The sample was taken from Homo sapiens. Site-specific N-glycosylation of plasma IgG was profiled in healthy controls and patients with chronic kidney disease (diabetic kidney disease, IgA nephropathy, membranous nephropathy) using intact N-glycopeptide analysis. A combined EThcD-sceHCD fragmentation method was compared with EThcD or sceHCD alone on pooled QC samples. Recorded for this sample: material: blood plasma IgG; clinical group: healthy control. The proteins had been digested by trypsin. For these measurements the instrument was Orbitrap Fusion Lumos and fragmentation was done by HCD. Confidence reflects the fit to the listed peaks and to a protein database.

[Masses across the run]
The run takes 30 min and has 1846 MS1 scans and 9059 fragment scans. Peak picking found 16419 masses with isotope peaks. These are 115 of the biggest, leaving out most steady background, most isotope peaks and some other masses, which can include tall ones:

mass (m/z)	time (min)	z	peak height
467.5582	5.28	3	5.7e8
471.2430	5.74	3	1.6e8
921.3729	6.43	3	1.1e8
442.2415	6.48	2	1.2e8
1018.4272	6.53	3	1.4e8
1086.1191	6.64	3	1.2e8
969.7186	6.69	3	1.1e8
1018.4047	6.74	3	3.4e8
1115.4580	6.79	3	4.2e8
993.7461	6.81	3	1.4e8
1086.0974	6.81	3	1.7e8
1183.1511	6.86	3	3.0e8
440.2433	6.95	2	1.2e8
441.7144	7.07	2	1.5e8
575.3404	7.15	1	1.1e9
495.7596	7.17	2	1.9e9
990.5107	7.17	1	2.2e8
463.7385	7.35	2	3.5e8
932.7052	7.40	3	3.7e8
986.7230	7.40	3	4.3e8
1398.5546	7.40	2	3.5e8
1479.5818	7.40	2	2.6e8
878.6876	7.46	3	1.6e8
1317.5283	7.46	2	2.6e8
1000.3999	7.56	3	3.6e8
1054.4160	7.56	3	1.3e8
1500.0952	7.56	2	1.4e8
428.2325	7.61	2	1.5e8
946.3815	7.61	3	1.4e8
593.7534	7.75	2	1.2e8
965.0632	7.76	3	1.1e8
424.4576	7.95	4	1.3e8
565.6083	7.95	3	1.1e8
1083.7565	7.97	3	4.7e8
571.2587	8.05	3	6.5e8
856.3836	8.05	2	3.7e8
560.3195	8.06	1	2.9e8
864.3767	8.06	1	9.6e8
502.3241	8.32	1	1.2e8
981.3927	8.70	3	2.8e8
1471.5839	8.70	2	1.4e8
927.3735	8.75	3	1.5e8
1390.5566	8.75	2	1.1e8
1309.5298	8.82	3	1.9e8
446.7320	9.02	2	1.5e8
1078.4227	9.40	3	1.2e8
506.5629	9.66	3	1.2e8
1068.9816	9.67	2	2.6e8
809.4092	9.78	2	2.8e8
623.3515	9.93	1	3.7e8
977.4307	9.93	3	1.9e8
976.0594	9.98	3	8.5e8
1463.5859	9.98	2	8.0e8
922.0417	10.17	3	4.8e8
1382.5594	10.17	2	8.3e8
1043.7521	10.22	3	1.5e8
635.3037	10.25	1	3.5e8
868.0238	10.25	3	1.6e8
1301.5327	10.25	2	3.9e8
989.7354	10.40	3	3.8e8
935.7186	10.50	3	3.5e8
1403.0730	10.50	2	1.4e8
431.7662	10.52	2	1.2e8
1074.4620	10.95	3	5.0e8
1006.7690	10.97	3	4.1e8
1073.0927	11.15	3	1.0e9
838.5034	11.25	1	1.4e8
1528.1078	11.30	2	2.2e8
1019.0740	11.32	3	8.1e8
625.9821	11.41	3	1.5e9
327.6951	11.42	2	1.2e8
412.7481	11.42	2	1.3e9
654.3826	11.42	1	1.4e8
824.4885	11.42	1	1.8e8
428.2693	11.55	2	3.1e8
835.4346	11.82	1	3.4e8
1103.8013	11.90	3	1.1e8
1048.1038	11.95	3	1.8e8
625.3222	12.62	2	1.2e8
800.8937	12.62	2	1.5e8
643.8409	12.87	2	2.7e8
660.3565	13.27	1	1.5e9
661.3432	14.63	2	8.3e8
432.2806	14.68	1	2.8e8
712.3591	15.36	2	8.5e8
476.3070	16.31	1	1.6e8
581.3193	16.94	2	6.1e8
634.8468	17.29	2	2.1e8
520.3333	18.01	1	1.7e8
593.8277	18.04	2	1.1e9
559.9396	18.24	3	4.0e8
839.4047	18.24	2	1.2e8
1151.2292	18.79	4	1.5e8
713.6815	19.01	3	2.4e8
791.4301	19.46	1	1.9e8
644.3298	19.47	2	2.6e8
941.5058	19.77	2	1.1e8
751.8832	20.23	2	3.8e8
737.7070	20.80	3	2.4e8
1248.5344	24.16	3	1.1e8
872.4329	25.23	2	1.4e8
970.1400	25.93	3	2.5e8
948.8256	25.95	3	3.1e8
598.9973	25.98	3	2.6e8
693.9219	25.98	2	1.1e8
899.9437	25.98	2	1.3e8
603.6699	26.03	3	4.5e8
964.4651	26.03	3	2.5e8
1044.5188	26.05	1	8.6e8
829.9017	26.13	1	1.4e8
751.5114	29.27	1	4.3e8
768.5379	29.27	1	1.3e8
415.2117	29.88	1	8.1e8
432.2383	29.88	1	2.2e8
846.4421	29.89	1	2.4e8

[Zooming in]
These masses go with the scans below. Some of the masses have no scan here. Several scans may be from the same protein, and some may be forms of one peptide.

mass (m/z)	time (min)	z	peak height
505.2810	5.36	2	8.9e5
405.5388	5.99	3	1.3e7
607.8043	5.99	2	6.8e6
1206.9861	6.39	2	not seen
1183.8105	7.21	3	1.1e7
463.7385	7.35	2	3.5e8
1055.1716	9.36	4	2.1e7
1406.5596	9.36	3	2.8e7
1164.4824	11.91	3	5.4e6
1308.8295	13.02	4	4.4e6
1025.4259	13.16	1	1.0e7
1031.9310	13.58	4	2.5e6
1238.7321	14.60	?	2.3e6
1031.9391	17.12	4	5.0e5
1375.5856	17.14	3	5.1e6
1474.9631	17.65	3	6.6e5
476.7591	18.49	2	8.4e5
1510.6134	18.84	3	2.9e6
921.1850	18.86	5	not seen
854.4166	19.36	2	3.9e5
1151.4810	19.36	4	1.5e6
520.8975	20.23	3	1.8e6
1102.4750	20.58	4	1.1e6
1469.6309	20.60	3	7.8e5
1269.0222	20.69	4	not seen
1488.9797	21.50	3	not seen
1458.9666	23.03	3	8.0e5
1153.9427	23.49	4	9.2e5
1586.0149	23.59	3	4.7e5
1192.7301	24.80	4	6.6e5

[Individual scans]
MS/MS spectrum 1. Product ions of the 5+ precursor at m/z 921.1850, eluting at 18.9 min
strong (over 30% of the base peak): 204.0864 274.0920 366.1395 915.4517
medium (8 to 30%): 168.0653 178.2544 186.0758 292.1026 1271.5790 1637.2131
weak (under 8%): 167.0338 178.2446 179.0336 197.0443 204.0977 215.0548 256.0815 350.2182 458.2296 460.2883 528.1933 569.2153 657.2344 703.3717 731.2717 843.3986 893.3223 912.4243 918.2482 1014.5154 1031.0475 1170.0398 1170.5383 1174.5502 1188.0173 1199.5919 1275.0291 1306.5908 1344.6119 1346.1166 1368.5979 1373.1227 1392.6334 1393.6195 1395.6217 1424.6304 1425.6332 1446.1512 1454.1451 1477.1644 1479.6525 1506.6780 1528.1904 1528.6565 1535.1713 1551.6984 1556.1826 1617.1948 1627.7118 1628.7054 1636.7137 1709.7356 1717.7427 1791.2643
Fragment assignments: 460.2883 [y4], 703.3717 [y6], 915.4517 [y8], 458.2296 [y8++], 1014.5154 [y9], 1174.5502 [y10], 1392.6334 [y12], 1479.6525 [y13], 1424.6304 [b13], 1636.7137 [b15], 843.3986 [b8-NH3], 168.0653 [ox HexNAc-2H2O], 186.0758 [ox HexNAc-H2O], 204.0864 [ox HexNAc], 274.0920 [ox NeuAc-H2O], 292.1026 [ox NeuAc], 366.1395 [ox HexHexNAc], 528.1933 [ox Hex2HexNAc], 657.2344 [ox HexHexNAcNeuAc], 1170.0398 [Y0++], 1271.5790 [Y1++], 1344.6119 [Y1+Fuc++], 1373.1227 [Y2++], 1446.1512 [Y2+Fuc++], 1454.1451 [Y3++], 1535.1713 [Y4++], 1170.5383 [Y0++ isotope], 1425.6332 [b13 isotope]
Putative peptide: GLTFQQN[Glycan:HexNAc5Hex5Fuc1NeuAc1]ASSMC[Carbamidomethyl]VPDQDTAIR
Est. probability: 90%
Lower-ranked matches: none close

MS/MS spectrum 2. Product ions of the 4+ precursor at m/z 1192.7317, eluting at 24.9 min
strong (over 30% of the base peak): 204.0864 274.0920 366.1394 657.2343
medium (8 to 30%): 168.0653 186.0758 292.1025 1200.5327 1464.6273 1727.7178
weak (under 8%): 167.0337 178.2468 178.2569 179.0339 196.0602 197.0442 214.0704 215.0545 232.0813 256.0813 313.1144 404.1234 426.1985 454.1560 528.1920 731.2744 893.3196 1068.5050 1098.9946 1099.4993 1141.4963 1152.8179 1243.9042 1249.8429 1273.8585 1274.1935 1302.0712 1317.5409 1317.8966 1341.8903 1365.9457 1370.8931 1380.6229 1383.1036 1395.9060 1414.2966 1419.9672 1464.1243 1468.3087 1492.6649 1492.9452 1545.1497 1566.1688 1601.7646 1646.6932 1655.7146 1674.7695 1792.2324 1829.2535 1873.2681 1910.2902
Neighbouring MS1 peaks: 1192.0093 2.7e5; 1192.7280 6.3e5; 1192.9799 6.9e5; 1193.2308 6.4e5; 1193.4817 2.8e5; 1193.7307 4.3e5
Fragment assignments: none
Putative peptide: not identified

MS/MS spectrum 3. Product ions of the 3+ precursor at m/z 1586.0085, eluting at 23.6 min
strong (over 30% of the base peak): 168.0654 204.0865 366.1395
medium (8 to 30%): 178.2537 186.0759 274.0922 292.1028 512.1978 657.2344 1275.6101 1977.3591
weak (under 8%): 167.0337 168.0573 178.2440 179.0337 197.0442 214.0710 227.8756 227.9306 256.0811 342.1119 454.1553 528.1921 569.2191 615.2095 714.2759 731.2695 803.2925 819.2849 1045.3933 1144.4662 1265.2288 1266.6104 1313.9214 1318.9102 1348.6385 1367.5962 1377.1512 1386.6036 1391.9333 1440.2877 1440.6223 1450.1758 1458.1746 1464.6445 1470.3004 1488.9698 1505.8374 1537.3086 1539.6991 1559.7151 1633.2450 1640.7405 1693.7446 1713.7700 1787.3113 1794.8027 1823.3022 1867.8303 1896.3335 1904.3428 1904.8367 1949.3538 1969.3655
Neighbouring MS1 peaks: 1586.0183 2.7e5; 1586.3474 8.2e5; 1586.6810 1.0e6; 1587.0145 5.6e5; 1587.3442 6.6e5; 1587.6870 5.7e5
Fragment assignments: 342.1119 [y2], 615.2095 [y5], 714.2759 [y6], 1045.3933 [y9], 1144.4662 [y10], 168.0654 [ox HexNAc-2H2O], 186.0759 [ox HexNAc-H2O], 204.0865 [ox HexNAc], 274.0922 [ox NeuAc-H2O], 292.1028 [ox NeuAc], 366.1395 [ox HexHexNAc], 512.1978 [ox HexHexNAcFuc], 528.1921 [ox Hex2HexNAc], 657.2344 [ox HexHexNAcNeuAc], 1275.6101 [Y1++], 1348.6385 [Y1+Fuc++], 1377.1512 [Y2++], 1450.1758 [Y2+Fuc++], 1458.1746 [Y3++]
Putative peptide: LAGKPTHVNVSVVMAEVDGTC[Carbamidomethyl]Y, glycosylated (about 2409 Da of glycan, composition uncertain)
Est. probability: 90%
Lower-ranked matches: none close

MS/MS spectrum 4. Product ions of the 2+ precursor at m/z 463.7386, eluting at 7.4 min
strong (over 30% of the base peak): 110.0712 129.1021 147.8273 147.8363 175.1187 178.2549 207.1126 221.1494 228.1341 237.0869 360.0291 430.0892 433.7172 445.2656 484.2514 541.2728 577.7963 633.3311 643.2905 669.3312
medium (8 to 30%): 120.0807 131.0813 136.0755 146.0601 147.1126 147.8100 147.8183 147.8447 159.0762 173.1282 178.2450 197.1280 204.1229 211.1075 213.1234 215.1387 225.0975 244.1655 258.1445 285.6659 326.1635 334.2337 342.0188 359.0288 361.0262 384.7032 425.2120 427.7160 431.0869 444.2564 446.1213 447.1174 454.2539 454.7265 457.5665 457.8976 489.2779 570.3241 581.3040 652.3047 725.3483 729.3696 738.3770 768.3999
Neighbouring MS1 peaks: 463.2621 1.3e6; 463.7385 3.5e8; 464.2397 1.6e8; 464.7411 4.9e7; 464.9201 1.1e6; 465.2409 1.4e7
Fragment assignments: 175.1187 [y1], 425.2120 [y3], 581.3040 [y5], 258.1445 [b3], 326.1635 [y6-NH3++], 454.7265 [p-NH3++], 136.0755 [immonium Y]
Putative peptide: SGISVGSYR at M+1
Est. probability: 30%
Lower-ranked matches: another sequence or form (70%)

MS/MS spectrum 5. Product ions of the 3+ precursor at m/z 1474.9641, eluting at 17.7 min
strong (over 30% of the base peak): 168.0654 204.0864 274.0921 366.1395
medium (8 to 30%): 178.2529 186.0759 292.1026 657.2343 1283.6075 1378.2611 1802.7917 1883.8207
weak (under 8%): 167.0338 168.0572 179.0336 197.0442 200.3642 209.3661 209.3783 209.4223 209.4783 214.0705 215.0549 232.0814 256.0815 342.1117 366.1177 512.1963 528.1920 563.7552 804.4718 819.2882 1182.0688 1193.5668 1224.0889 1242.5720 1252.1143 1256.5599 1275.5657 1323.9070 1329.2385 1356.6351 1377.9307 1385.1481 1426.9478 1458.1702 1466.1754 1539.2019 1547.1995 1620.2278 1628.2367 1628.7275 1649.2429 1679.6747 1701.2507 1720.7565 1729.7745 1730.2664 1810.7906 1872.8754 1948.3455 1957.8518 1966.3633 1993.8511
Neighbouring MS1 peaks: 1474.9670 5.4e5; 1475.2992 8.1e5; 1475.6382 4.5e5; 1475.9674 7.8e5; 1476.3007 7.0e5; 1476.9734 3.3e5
Fragment assignments: none
Putative peptide: no reliable match

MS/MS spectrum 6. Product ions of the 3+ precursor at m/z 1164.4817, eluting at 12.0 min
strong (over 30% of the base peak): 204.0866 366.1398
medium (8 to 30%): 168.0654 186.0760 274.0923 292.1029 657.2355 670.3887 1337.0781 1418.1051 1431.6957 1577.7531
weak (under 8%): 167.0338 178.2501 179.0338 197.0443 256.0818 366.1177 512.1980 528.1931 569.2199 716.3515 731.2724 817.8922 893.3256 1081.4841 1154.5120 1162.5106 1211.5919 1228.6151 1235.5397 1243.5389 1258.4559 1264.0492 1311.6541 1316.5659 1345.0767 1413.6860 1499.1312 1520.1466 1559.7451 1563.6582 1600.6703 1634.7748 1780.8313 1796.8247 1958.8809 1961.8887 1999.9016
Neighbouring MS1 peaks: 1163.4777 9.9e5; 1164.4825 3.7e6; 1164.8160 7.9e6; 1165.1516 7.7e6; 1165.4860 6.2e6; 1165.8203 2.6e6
Fragment assignments: none
Putative peptide: unidentified

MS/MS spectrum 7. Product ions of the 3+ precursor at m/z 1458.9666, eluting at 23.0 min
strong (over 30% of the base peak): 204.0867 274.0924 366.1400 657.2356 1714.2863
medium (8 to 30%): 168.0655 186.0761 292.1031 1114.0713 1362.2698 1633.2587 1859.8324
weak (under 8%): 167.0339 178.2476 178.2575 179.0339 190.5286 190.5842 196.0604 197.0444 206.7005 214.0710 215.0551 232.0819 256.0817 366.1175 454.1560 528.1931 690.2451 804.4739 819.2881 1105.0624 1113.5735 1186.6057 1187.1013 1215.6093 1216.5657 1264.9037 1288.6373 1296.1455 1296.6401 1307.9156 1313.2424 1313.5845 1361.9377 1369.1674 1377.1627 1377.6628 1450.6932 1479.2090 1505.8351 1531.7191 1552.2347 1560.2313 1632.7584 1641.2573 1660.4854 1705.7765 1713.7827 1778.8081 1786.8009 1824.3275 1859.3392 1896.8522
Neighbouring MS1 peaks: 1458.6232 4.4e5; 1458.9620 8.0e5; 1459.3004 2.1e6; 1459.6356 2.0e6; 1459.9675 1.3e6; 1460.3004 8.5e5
Fragment assignments: none
Putative peptide: not identified

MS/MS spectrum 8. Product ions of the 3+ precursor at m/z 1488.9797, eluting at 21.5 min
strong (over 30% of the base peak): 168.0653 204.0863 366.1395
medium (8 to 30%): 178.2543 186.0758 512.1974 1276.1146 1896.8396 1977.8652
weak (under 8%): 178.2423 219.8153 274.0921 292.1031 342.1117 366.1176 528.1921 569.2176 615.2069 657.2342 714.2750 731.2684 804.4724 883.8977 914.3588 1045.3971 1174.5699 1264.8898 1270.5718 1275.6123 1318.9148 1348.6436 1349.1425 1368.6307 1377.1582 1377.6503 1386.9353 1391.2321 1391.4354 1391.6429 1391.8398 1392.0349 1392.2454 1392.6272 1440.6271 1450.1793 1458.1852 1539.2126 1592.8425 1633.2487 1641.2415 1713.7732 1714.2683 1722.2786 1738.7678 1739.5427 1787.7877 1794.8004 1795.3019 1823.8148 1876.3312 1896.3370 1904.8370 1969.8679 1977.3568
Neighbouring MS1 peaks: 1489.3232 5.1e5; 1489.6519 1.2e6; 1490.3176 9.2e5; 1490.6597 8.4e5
Fragment assignments: 342.1117 [y2], 615.2069 [y5], 714.2750 [y6], 914.3588 [y8], 1045.3971 [y9], 804.4724 [b8], 168.0653 [ox HexNAc-2H2O], 186.0758 [ox HexNAc-H2O], 204.0863 [ox HexNAc], 366.1395 [ox HexHexNAc], 512.1974 [ox HexHexNAcFuc], 528.1921 [ox Hex2HexNAc], 1275.6123 [Y1++], 1348.6436 [Y1+Fuc++], 1377.1582 [Y2++], 1450.1793 [Y2+Fuc++], 1458.1852 [Y3++], 1539.2126 [Y4++], 1276.1146 [Y1++ isotope], 1349.1425 [Y1+Fuc++ isotope], 1377.6503 [Y2++ isotope]
Putative peptide: LAGKPTHVNVSVVMAEVDGTC[Carbamidomethyl]Y with an N-glycan of about 2118 Da, composition not settled
Est. probability: 90%
Lower-ranked matches: none close

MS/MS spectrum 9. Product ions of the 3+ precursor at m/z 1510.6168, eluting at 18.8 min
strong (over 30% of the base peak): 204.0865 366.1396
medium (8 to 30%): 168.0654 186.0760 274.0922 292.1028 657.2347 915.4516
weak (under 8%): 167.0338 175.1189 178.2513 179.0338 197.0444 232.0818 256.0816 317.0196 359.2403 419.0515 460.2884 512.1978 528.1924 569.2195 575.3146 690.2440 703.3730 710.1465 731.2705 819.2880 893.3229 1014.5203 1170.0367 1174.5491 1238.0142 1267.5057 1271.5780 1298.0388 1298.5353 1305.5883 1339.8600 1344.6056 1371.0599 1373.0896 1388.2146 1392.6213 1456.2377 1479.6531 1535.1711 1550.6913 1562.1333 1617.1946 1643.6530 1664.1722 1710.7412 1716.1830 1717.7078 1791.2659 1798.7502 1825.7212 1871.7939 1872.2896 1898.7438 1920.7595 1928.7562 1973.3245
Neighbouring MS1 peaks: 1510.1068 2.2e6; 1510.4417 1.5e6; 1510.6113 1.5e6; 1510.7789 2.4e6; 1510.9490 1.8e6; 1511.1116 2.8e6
Fragment assignments: 175.1189 [y1], 359.2403 [y3], 460.2884 [y4], 575.3146 [y5], 703.3730 [y6], 915.4516 [y8], 1014.5203 [y9], 1174.5491 [y10], 1305.5883 [y11], 1392.6213 [y12], 1479.6531 [y13], 1550.6913 [y14], 168.0654 [ox HexNAc-2H2O], 186.0760 [ox HexNAc-H2O], 204.0865 [ox HexNAc], 274.0922 [ox NeuAc-H2O], 292.1028 [ox NeuAc], 366.1396 [ox HexHexNAc], 512.1978 [ox HexHexNAcFuc], 528.1924 [ox Hex2HexNAc], 657.2347 [ox HexHexNAcNeuAc], 1170.0367 [Y0++], 1271.5780 [Y1++], 1344.6056 [Y1+Fuc++], 1535.1711 [Y4++]
Putative peptide: GLTFQQN[Glycan:HexNAc4Hex4Fuc1NeuAc2]ASSMC[Carbamidomethyl]VPDQDTAIR at M+2
Est. probability: 90%
Lower-ranked matches: none close

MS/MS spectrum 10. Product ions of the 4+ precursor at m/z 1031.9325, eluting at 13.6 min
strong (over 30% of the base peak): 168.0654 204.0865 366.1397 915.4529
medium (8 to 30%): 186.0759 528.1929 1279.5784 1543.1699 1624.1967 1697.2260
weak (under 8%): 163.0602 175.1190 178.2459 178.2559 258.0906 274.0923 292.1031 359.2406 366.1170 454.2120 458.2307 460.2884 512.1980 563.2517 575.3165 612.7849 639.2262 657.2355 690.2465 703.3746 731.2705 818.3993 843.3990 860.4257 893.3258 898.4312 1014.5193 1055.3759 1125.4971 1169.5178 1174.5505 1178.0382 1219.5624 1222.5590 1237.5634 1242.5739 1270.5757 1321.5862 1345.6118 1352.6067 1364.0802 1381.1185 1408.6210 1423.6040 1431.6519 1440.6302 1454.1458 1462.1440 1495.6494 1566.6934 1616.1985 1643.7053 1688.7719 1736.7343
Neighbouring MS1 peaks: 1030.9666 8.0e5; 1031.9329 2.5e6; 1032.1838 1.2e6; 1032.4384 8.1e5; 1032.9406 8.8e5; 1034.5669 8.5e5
Fragment assignments: 175.1190 [y1], 359.2406 [y3], 460.2884 [y4], 575.3165 [y5], 703.3746 [y6], 818.3993 [y7], 915.4529 [y8], 458.2307 [y8++], 1014.5193 [y9], 1174.5505 [y10], 1321.5862 [y11], 1408.6210 [y12], 1495.6494 [y13], 1566.6934 [y14], 860.4257 [b8], 1440.6302 [b13], 898.4312 [y8-NH3], 1431.6519 [y13-CH4SO], 843.3990 [b8-NH3], 1423.6040 [b13-NH3], 168.0654 [ox HexNAc-2H2O], 186.0759 [ox HexNAc-H2O], 204.0865 [ox HexNAc], 366.1397 [ox HexHexNAc], 512.1980 [ox HexHexNAcFuc], 528.1929 [ox Hex2HexNAc], 1178.0382 [Y0++], 1279.5784 [Y1++], 1352.6067 [Y1+Fuc++], 1381.1185 [Y2++], 1454.1458 [Y2+Fuc++], 1462.1440 [Y3++], 1543.1699 [Y4++], 1624.1967 [Y5++]
Putative peptide: GLTFQQNASSM[Oxidation]C[Carbamidomethyl]VPDQDTAIR with an N-glycan of about 1769 Da, composition not settled, taking the precursor as the M+1 isotope peak
Est. probability: 90%
Lower-ranked matches: none close

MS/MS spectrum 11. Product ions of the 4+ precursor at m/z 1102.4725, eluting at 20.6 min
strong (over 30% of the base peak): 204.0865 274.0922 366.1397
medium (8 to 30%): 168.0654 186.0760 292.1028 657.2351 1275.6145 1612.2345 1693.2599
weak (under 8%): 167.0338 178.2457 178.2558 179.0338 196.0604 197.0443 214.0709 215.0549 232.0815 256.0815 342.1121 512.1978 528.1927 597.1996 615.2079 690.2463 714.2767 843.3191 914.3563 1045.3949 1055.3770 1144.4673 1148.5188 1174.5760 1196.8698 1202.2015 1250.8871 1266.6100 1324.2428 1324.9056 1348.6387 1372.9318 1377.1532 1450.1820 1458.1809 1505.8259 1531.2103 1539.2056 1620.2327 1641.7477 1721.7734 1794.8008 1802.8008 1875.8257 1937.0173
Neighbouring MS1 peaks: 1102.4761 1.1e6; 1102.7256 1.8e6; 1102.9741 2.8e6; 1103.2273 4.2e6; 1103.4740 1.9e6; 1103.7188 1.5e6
Fragment assignments: 342.1121 [y2], 615.2079 [y5], 714.2767 [y6], 843.3191 [y7], 914.3563 [y8], 1045.3949 [y9], 1144.4673 [y10], 597.1996 [y5-H2O], 168.0654 [ox HexNAc-2H2O], 186.0760 [ox HexNAc-H2O], 204.0865 [ox HexNAc], 274.0922 [ox NeuAc-H2O], 292.1028 [ox NeuAc], 366.1397 [ox HexHexNAc], 512.1978 [ox HexHexNAcFuc], 528.1927 [ox Hex2HexNAc], 657.2351 [ox HexHexNAcNeuAc], 1275.6145 [Y1++], 1348.6387 [Y1+Fuc++], 1377.1532 [Y2++], 1450.1820 [Y2+Fuc++], 1458.1809 [Y3++], 1539.2056 [Y4++], 1620.2327 [Y5++]
Putative peptide: LAGKPTHVN[Glycan:HexNAc4Hex5Fuc1NeuAc1]VSVVMAEVDGTC[Carbamidomethyl]Y
Est. probability: 90%
Lower-ranked matches: none close

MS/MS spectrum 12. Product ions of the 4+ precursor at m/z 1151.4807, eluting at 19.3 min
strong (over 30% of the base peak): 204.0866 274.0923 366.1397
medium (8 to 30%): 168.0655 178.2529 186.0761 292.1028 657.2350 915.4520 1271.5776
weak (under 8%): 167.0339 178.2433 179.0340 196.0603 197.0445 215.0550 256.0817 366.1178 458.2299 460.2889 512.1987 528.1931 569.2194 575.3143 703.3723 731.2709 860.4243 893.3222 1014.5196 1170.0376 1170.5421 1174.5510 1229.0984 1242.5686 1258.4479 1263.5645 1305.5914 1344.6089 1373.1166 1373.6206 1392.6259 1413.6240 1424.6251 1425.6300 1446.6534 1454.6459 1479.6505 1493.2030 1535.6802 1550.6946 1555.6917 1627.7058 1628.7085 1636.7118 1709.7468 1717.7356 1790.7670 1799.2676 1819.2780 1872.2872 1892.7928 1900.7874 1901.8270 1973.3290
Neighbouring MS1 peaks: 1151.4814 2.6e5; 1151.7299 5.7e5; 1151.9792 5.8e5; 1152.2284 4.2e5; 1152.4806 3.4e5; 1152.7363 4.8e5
Fragment assignments: 460.2889 [y4], 575.3143 [y5], 703.3723 [y6], 915.4520 [y8], 458.2299 [y8++], 1014.5196 [y9], 1174.5510 [y10], 1305.5914 [y11], 1392.6259 [y12], 1479.6505 [y13], 1550.6946 [y14], 860.4243 [b8], 1424.6251 [b13], 1636.7118 [b15], 168.0655 [ox HexNAc-2H2O], 186.0761 [ox HexNAc-H2O], 204.0866 [ox HexNAc], 274.0923 [ox NeuAc-H2O], 292.1028 [ox NeuAc], 366.1397 [ox HexHexNAc], 512.1987 [ox HexHexNAcFuc], 528.1931 [ox Hex2HexNAc], 657.2350 [ox HexHexNAcNeuAc], 1170.0376 [Y0++], 1271.5776 [Y1++], 1344.6089 [Y1+Fuc++], 1373.1166 [Y2++], 1170.5421 [Y0++ isotope], 1373.6206 [Y2++ isotope], 1425.6300 [b13 isotope]
Putative peptide: GLTFQQN[Glycan:HexNAc5Hex5Fuc1NeuAc1]ASSMC[Carbamidomethyl]VPDQDTAIR at M+1
Est. probability: 90%
Lower-ranked matches: none close

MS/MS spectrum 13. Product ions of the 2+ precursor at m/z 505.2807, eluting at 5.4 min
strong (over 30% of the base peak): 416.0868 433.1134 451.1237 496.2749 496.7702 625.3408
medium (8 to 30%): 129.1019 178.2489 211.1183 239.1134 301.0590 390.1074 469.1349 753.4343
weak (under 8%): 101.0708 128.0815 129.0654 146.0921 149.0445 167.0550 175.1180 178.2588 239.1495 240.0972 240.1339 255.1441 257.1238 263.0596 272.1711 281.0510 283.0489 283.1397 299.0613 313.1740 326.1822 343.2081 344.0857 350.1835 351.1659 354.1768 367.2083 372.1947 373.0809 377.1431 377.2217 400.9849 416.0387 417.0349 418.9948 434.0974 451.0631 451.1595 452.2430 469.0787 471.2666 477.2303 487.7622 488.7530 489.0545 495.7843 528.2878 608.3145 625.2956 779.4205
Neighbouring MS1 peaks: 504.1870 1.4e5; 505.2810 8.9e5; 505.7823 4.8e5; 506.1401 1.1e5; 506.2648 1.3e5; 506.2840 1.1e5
Fragment assignments: 175.1180 [y1], 272.1711 [y2], 343.2081 [y3], 471.2666 [y4], 528.2878 [y5], 625.3408 [y6], 313.1740 [y6++], 753.4343 [y7], 377.2217 [y7++], 257.1238 [b2], 255.1441 [y2-NH3], 326.1822 [y3-NH3], 608.3145 [y6-NH3], 239.1134 [b2-H2O], 240.0972 [b2-NH3], 367.2083 [b3-H2O], 101.0708 [a1], 496.2749 [p-H2O++], 496.7702 [p-NH3++], 283.1397 [int. PGQ], 354.1768 [int. PGQA]
Putative peptide: QQKPGQAPR
Est. probability: 99%
Lower-ranked matches: none close

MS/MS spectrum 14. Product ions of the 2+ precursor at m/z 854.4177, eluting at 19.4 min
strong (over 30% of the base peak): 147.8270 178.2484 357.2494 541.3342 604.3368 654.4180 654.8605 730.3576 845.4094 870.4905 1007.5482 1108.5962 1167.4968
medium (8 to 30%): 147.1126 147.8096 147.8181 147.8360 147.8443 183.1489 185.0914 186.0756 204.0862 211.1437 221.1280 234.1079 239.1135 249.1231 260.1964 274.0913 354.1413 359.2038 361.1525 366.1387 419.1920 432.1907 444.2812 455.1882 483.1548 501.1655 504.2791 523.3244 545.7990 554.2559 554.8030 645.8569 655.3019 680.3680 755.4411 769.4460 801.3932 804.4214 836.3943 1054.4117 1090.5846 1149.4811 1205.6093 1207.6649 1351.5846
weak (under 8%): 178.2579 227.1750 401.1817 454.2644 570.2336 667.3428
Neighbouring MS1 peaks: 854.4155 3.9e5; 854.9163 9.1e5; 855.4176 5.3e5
Fragment assignments: 147.1126 [y1], 260.1964 [y2], 357.2494 [y3], 444.2812 [y4], 541.3342 [y5], 654.4180 [y6], 769.4460 [y7], 870.4905 [y8], 1007.5482 [y9], 504.2791 [y9++], 1108.5962 [y10], 554.8030 [y10++], 1207.6649 [y11], 604.3368 [y11++], 654.8605 [y12++], 730.3576 [y13++], 249.1231 [b2], 501.1655 [b4], 1054.4117 [b9], 1167.4968 [b10], 1351.5846 [b12], 523.3244 [y5-H2O], 1090.5846 [y10-H2O], 545.7990 [y10-H2O++], 645.8569 [y12-H2O++], 483.1548 [b4-H2O], 1149.4811 [b10-H2O], 221.1280 [a2], 845.4094 [p-H2O++], 183.1489 [int. LP-CO], 185.0914 [int. PS], 211.1437 [int. LP], 239.1135 [int. TH], 354.1413 [int. HTD], 455.1882 [int. THTD]
Putative peptide: FTC[Trioxidation]TVTHTDLPSPLK
Est. probability: 90%
Lower-ranked matches: none close

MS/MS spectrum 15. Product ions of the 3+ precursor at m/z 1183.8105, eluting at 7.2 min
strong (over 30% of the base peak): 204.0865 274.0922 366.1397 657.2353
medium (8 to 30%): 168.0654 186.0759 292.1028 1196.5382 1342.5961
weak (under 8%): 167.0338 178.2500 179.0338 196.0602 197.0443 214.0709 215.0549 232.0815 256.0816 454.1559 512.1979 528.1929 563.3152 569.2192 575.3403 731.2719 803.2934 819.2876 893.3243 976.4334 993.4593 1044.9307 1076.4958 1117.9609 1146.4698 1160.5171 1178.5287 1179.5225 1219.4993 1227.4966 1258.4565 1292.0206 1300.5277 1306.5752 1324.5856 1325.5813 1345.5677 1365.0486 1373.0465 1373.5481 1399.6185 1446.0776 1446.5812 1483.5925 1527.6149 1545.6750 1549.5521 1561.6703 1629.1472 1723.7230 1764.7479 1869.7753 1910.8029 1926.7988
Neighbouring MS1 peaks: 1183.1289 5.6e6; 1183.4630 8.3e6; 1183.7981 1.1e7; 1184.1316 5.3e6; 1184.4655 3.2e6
Fragment assignments: none
Putative peptide: none found

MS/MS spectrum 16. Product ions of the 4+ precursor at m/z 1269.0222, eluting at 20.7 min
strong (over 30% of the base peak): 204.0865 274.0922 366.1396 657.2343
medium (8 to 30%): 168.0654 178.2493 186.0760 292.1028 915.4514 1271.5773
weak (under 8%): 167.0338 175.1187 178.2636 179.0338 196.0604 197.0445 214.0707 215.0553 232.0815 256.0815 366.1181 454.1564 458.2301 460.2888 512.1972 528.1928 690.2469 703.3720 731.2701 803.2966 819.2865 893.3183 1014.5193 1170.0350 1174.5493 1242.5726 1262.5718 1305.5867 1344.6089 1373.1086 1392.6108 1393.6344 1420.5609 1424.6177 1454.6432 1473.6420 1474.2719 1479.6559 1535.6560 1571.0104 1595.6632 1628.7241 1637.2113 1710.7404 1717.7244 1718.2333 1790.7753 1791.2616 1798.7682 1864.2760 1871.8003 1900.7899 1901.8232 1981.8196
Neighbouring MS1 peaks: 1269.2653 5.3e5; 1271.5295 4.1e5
Fragment assignments: 175.1187 [y1], 460.2888 [y4], 703.3720 [y6], 915.4514 [y8], 458.2301 [y8++], 1014.5193 [y9], 1174.5493 [y10], 1305.5867 [y11], 1392.6108 [y12], 1479.6559 [y13], 1424.6177 [b13], 168.0654 [ox HexNAc-2H2O], 186.0760 [ox HexNAc-H2O], 204.0865 [ox HexNAc], 274.0922 [ox NeuAc-H2O], 292.1028 [ox NeuAc], 366.1396 [ox HexHexNAc], 512.1972 [ox HexHexNAcFuc], 528.1928 [ox Hex2HexNAc], 657.2343 [ox HexHexNAcNeuAc], 1170.0350 [Y0++], 1271.5773 [Y1++], 1344.6089 [Y1+Fuc++], 1373.1086 [Y2++]
Putative peptide: GLTFQQNASSMC[Carbamidomethyl]VPDQDTAIR with an N-glycan of about 2733 Da, composition not settled, taking the precursor as the M+1 isotope peak
Est. probability: 90%
Lower-ranked matches: none close

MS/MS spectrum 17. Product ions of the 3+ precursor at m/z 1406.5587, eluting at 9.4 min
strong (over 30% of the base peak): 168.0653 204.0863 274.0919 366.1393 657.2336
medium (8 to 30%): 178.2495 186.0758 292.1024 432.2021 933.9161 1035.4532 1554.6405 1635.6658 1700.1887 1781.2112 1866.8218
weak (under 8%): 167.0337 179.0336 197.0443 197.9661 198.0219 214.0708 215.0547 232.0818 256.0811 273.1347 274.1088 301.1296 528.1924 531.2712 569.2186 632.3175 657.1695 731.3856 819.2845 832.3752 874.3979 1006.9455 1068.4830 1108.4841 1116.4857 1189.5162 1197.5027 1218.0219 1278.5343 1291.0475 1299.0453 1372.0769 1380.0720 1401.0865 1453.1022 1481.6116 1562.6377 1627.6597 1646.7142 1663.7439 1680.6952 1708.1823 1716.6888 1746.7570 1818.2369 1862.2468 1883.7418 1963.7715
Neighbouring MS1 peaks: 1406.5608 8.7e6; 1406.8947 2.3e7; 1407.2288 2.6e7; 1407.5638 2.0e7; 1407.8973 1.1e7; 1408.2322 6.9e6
Fragment assignments: 432.2021 [y3], 531.2712 [y4], 632.3175 [y5], 731.3856 [y6], 301.1296 [b2], 273.1347 [a2], 168.0653 [ox HexNAc-2H2O], 186.0758 [ox HexNAc-H2O], 204.0863 [ox HexNAc], 274.0919 [ox NeuAc-H2O], 292.1024 [ox NeuAc], 366.1393 [ox HexHexNAc], 528.1924 [ox Hex2HexNAc], 657.2336 [ox HexHexNAcNeuAc], 832.3752 [Y0++], 933.9161 [Y1++], 1006.9455 [Y1+Fuc++], 1035.4532 [Y2++], 1108.4841 [Y2+Fuc++], 1116.4857 [Y3++], 1197.5027 [Y4++], 1278.5343 [Y5++], 1663.7439 [Y0], 1866.8218 [Y1]
Putative peptide: HYTN[Glycan:HexNAc5Hex5Fuc1NeuAc2]SSQDVTVPC[Carbamidomethyl]R
Est. probability: 90%
Lower-ranked matches: none close

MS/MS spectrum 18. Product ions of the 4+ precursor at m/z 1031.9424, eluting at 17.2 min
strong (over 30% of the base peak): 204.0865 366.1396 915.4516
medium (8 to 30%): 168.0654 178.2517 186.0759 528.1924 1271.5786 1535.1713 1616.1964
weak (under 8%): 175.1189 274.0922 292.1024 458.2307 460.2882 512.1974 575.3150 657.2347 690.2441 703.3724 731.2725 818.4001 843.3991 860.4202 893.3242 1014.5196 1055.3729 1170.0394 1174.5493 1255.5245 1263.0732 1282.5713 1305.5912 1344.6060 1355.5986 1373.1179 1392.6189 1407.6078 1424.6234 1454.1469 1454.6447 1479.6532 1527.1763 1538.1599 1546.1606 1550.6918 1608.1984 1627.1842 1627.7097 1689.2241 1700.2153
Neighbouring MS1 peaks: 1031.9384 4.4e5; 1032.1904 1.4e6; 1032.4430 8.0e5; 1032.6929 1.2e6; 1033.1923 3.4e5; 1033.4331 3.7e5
Fragment assignments: 175.1189 [y1], 460.2882 [y4], 575.3150 [y5], 703.3724 [y6], 818.4001 [y7], 915.4516 [y8], 458.2307 [y8++], 1014.5196 [y9], 1174.5493 [y10], 1305.5912 [y11], 1392.6189 [y12], 1479.6532 [y13], 1550.6918 [y14], 860.4202 [b8], 1424.6234 [b13], 843.3991 [b8-NH3], 1407.6078 [b13-NH3], 168.0654 [ox HexNAc-2H2O], 186.0759 [ox HexNAc-H2O], 204.0865 [ox HexNAc], 366.1396 [ox HexHexNAc], 528.1924 [ox Hex2HexNAc], 1170.0394 [Y0++], 1271.5786 [Y1++], 1373.1179 [Y2++], 1454.1469 [Y3++], 1535.1713 [Y4++], 1616.1964 [Y5++], 1454.6447 [Y3++ isotope]
Putative peptide: GLTFQQNASSMC[Carbamidomethyl]VPDQDTAIR carrying about 1785 Da of N-glycan of unsettled composition, taking the precursor as the M+1 isotope peak
Est. probability: 90%
Lower-ranked matches: none close

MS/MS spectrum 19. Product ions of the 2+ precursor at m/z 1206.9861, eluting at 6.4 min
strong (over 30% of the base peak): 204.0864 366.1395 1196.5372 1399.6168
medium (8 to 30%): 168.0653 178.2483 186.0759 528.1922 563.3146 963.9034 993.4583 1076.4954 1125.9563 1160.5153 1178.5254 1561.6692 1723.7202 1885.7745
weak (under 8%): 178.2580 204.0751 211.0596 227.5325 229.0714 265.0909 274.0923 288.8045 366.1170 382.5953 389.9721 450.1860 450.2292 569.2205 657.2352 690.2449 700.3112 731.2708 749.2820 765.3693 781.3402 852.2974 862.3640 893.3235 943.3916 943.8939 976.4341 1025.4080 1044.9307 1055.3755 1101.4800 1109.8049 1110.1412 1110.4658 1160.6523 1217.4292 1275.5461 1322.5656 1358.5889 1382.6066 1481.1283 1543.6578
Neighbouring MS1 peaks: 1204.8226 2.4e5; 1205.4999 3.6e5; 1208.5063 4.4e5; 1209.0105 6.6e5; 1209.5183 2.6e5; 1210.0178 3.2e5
Fragment assignments: 450.2292 [y4], 563.3146 [y5], 765.3693 [y7], 168.0653 [ox HexNAc-2H2O], 186.0759 [ox HexNAc-H2O], 204.0864 [ox HexNAc], 366.1395 [ox HexHexNAc], 528.1922 [ox Hex2HexNAc], 700.3112 [Y2++], 781.3402 [Y3++], 862.3640 [Y4++], 943.3916 [Y5++], 993.4583 [Y0], 1196.5372 [Y1], 1399.6168 [Y2], 1561.6692 [Y3], 1723.7202 [Y4], 1885.7745 [Y5], 943.8939 [Y5++ isotope]
Putative peptide: N[Glycan:HexNAc3Hex5]NSDISSTR
Est. probability: 90%
Lower-ranked matches: none close

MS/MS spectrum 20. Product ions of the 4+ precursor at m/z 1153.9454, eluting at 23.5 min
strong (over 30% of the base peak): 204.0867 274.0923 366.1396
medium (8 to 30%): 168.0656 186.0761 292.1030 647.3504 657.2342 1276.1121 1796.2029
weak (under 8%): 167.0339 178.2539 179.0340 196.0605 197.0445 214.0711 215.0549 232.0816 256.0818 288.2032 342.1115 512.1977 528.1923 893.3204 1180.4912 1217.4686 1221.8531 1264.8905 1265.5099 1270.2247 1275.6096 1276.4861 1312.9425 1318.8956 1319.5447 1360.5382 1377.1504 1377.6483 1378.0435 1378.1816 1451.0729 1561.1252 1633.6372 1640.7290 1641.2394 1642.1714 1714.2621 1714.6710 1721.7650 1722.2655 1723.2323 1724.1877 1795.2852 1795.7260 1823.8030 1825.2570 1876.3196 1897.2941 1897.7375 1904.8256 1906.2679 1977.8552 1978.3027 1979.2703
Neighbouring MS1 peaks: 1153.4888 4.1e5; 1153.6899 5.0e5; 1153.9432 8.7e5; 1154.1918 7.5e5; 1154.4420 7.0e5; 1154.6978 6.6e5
Fragment assignments: none
Putative peptide: unassigned

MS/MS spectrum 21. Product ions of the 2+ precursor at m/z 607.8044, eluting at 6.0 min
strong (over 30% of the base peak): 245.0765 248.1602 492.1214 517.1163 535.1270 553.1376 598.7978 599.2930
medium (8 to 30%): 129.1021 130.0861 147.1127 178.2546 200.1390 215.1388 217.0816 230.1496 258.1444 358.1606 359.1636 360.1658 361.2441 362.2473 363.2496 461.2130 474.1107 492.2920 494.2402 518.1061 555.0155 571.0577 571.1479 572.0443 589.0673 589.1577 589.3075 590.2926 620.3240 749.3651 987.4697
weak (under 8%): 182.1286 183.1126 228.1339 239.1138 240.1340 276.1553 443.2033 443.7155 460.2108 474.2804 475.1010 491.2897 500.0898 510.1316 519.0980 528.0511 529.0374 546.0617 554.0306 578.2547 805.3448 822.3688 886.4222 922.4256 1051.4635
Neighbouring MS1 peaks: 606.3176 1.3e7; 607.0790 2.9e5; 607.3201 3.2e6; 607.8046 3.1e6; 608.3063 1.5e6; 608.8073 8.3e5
Fragment assignments: 147.1127 [y1], 276.1553 [y2], 620.3240 [y6], 749.3651 [y7], 886.4222 [y8], 443.7155 [y8++], 987.4697 [y9], 494.2402 [y9++], 228.1339 [b2], 129.1021 [y1-H2O], 130.0861 [y1-NH3], 258.1444 [y2-H2O], 578.2547 [b5-NH3], 822.3688 [b8-H2O], 922.4256 [b9-NH3], 1051.4635 [b10-NH3], 200.1390 [a2], 598.7978 [p-H2O++], 599.2930 [p-NH3++]
Putative peptide: QVTHEGSTVEK
Est. probability: 99%
Lower-ranked matches: none close

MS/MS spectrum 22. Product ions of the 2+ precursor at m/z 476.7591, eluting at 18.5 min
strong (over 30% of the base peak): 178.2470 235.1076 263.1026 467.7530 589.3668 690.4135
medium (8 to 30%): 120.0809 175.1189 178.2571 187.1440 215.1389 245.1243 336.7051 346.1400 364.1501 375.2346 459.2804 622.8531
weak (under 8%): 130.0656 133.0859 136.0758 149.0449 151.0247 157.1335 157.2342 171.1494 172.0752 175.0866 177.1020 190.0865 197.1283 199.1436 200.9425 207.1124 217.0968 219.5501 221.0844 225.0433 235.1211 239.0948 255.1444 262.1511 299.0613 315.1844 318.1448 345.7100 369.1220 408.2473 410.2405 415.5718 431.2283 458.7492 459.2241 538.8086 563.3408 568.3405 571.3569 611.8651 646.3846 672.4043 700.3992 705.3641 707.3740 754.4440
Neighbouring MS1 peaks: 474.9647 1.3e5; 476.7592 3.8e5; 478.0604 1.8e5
Fragment assignments: 175.1189 [y1], 262.1511 [y2], 375.2346 [y3], 589.3668 [y5], 690.4135 [y6], 345.7100 [y6++], 263.1026 [b2], 364.1501 [b3], 245.1243 [y2-NH3], 571.3569 [y5-H2O], 672.4043 [y6-H2O], 336.7051 [y6-H2O++], 410.2405 [y7-H2O++], 346.1400 [b3-H2O], 459.2241 [b4-H2O], 235.1076 [a2], 467.7530 [p-H2O++], 187.1440 [int. TL-CO], 197.1283 [int. TL-H2O], 215.1389 [int. TL], 120.0809 [immonium F]
Putative peptide: DFTLTISR
Est. probability: 98%
Lower-ranked matches: none close

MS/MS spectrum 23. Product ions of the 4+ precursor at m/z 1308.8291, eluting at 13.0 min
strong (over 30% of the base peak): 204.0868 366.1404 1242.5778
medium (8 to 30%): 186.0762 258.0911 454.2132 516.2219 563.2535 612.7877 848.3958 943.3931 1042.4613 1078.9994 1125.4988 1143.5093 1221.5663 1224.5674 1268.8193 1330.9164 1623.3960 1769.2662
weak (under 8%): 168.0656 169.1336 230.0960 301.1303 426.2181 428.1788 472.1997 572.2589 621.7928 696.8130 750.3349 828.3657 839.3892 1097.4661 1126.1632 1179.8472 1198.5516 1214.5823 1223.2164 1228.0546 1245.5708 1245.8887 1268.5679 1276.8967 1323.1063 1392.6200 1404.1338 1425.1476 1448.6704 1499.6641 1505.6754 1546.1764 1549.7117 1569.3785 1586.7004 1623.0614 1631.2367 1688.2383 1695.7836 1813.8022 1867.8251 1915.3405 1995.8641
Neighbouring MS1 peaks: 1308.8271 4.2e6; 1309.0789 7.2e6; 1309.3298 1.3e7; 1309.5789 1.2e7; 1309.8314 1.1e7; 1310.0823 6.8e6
Fragment assignments: none
Putative peptide: unassigned

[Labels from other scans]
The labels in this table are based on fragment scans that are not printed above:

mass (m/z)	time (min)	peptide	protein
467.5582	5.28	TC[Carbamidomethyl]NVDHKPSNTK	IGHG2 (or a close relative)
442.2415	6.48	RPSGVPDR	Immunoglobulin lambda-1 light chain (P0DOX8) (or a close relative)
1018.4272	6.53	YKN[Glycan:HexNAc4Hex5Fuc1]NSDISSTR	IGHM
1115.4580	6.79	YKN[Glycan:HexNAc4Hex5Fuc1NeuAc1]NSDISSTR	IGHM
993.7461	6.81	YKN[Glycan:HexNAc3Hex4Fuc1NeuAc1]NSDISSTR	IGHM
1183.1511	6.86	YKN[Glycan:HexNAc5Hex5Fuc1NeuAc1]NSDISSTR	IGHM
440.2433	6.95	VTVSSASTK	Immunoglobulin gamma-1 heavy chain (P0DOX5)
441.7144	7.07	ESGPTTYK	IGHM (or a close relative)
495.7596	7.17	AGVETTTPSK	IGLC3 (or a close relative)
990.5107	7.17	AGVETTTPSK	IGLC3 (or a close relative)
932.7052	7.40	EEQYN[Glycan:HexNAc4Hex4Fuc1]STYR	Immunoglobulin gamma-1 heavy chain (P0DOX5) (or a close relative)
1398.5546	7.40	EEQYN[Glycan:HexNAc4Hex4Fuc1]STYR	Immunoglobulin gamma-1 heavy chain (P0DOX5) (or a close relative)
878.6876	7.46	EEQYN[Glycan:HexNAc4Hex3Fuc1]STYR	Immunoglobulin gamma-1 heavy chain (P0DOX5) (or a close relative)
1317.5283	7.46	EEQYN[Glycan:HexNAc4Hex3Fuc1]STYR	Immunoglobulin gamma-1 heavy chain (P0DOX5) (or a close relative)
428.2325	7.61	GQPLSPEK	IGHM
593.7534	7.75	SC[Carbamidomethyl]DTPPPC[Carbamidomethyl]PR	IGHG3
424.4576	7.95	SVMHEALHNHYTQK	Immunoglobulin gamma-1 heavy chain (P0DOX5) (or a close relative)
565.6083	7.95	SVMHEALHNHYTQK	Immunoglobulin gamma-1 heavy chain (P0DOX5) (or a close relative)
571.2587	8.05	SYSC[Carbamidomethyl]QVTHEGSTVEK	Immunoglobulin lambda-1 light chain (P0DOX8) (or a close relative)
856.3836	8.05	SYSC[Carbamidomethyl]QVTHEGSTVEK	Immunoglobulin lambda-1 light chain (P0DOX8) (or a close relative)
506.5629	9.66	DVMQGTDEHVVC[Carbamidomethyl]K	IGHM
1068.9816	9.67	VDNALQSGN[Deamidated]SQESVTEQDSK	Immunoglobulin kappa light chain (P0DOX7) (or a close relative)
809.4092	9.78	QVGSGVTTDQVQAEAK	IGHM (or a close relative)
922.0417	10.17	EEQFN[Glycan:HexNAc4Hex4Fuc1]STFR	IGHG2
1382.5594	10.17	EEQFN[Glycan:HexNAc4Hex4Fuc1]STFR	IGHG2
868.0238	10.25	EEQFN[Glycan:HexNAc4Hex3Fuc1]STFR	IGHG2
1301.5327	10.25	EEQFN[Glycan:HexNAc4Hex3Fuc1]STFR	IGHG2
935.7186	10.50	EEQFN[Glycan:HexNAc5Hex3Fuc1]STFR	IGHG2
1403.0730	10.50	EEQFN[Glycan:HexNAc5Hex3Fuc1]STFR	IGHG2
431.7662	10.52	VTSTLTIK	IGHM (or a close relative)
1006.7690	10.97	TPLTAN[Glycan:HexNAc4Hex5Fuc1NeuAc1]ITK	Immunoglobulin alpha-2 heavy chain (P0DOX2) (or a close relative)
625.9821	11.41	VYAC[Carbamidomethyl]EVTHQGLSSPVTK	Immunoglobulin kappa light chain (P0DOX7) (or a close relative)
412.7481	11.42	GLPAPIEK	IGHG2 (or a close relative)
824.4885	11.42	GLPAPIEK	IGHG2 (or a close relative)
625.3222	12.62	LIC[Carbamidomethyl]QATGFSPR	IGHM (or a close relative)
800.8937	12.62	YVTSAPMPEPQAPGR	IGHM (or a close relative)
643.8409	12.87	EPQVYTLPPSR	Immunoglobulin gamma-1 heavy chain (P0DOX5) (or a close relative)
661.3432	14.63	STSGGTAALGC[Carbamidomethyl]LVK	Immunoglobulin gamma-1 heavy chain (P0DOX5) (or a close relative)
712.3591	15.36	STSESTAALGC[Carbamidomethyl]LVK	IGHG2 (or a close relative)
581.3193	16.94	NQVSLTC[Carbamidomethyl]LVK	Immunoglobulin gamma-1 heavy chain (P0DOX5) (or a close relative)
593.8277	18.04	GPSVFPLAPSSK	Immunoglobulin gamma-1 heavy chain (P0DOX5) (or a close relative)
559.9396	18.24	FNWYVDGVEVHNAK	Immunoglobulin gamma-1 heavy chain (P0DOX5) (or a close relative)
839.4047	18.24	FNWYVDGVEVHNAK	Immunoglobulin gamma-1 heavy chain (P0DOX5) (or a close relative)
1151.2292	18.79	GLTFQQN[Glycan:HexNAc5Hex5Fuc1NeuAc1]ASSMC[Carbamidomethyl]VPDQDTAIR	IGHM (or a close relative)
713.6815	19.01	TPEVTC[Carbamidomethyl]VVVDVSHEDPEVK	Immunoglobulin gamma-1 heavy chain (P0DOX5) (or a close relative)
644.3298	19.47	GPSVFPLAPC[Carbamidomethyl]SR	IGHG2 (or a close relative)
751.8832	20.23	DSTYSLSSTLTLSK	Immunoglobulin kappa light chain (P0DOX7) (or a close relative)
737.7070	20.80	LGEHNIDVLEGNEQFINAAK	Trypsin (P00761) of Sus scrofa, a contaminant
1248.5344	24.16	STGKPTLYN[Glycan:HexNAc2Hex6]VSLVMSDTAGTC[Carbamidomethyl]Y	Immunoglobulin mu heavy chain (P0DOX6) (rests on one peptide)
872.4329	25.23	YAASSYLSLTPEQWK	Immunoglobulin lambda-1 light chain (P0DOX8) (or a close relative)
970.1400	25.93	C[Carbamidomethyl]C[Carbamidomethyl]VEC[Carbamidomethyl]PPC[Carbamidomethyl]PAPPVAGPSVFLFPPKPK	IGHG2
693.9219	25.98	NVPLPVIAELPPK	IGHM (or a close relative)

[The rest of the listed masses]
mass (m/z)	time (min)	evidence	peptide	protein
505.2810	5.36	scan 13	QQKPGQAPR	IGKV3-20 (or a close relative)
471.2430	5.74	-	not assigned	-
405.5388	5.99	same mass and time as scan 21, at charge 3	QVTHEGSTVEK	Immunoglobulin lambda-1 light chain (P0DOX8) (or a close relative)
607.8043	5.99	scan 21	QVTHEGSTVEK	Immunoglobulin lambda-1 light chain (P0DOX8) (or a close relative)
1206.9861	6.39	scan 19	N[Glycan:HexNAc3Hex5]NSDISSTR	IGHM
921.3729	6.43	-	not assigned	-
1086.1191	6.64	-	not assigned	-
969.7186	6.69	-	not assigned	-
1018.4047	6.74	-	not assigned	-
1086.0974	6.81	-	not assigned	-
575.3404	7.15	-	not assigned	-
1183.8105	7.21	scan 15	not assigned	-
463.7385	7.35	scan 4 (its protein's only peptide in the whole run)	SGISVGSYR at M+1 (only a guess)	IGLV5-48, if the peptide is right (rests on one peptide)
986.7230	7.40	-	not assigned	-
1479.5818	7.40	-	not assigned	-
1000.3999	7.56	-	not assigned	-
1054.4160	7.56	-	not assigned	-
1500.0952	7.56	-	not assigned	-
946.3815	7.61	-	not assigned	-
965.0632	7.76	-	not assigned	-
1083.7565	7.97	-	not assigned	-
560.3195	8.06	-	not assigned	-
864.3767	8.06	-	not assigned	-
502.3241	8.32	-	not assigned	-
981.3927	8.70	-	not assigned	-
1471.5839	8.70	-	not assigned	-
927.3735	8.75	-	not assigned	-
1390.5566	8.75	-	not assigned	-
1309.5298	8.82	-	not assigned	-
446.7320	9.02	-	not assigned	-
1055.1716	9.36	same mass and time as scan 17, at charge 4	HYTN[Glycan:HexNAc5Hex5Fuc1NeuAc2]SSQDVTVPC[Carbamidomethyl]R	Immunoglobulin alpha-2 heavy chain (P0DOX2) (or a close relative)
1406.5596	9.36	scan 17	HYTN[Glycan:HexNAc5Hex5Fuc1NeuAc2]SSQDVTVPC[Carbamidomethyl]R	Immunoglobulin alpha-2 heavy chain (P0DOX2) (or a close relative)
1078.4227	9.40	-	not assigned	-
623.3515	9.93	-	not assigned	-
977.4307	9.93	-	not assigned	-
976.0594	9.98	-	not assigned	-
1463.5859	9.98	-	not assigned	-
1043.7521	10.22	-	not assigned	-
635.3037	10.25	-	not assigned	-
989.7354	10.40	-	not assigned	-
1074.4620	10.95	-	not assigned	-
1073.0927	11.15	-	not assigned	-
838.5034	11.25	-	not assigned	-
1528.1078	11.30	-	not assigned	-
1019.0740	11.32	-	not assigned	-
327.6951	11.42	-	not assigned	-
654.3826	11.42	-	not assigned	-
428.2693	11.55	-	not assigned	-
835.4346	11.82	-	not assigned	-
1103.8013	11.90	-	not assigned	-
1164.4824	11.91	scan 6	not assigned	-
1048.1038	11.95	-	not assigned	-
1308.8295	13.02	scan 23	not assigned	-
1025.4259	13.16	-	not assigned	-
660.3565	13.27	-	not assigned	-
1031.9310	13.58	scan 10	GLTFQQNASSM[Oxidation]C[Carbamidomethyl]VPDQDTAIR plus an N-glycan near 1769 Da; its composition is open, taking the precursor as the M+1 isotope peak	IGHM (or a close relative)
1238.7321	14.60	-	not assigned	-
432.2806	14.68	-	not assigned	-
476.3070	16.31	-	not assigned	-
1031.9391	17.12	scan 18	GLTFQQNASSMC[Carbamidomethyl]VPDQDTAIR with an N-glycan of about 1785 Da, composition not settled, taking the precursor as the M+1 isotope peak	IGHM (or a close relative)
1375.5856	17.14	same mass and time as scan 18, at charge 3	GLTFQQNASSMC[Carbamidomethyl]VPDQDTAIR, glycosylated (about 1785 Da of glycan, composition uncertain), taking the precursor as the M+1 isotope peak	IGHM (or a close relative)
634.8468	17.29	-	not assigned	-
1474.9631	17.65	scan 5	not assigned	-
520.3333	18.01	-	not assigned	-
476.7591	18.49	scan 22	DFTLTISR	IGKV3-20 (or a close relative)
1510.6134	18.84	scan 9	GLTFQQN[Glycan:HexNAc4Hex4Fuc1NeuAc2]ASSMC[Carbamidomethyl]VPDQDTAIR at M+2	IGHM (or a close relative)
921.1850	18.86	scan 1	GLTFQQN[Glycan:HexNAc5Hex5Fuc1NeuAc1]ASSMC[Carbamidomethyl]VPDQDTAIR	IGHM (or a close relative)
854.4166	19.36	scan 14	FTC[Trioxidation]TVTHTDLPSPLK	IGHM (or a close relative)
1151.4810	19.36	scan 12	GLTFQQN[Glycan:HexNAc5Hex5Fuc1NeuAc1]ASSMC[Carbamidomethyl]VPDQDTAIR at M+1	IGHM (or a close relative)
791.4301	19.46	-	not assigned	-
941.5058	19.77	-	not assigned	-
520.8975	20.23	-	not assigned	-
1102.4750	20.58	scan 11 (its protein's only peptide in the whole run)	LAGKPTHVN[Glycan:HexNAc4Hex5Fuc1NeuAc1]VSVVMAEVDGTC[Carbamidomethyl]Y	IGHA1 (rests on one peptide)
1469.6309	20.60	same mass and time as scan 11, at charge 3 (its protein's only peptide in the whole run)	LAGKPTHVN[Glycan:HexNAc4Hex5Fuc1NeuAc1]VSVVMAEVDGTC[Carbamidomethyl]Y	IGHA1 (rests on one peptide)
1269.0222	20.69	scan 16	GLTFQQNASSMC[Carbamidomethyl]VPDQDTAIR with an N-glycan of about 2733 Da, composition not settled, taking the precursor as the M+1 isotope peak	IGHM (or a close relative)
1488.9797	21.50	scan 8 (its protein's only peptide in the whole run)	LAGKPTHVNVSVVMAEVDGTC[Carbamidomethyl]Y carrying about 2118 Da of N-glycan of unsettled composition	IGHA1 (rests on one peptide)
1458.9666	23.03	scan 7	not assigned	-
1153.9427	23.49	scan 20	not assigned	-
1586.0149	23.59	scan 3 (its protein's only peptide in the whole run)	LAGKPTHVNVSVVMAEVDGTC[Carbamidomethyl]Y, glycosylated (about 2409 Da of glycan, composition uncertain)	IGHA1 (rests on one peptide)
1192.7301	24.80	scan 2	not assigned	-
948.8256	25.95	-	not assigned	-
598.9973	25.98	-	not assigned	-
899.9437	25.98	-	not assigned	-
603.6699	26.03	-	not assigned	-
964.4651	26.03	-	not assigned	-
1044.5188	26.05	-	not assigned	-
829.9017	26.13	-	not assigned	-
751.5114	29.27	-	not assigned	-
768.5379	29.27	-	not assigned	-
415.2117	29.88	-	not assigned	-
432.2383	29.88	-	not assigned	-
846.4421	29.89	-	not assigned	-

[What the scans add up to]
- Scans 1, 9, 10, 12, 14, 16, 18 and 19: 3 peptides of Immunoglobulin heavy constant mu (IGHM, P01871). These scans cover residues 46-54, 203-223 and 301-315 of its 474 residues. 2 of the peptides could also come from a close relative.
- Scans 13 and 22: 2 peptides of Immunoglobulin kappa variable 3-20 (IGKV3-20, P01619). These scans cover residues 58-66 and 91-98 of its 116 residues. Each could also come from a close relative.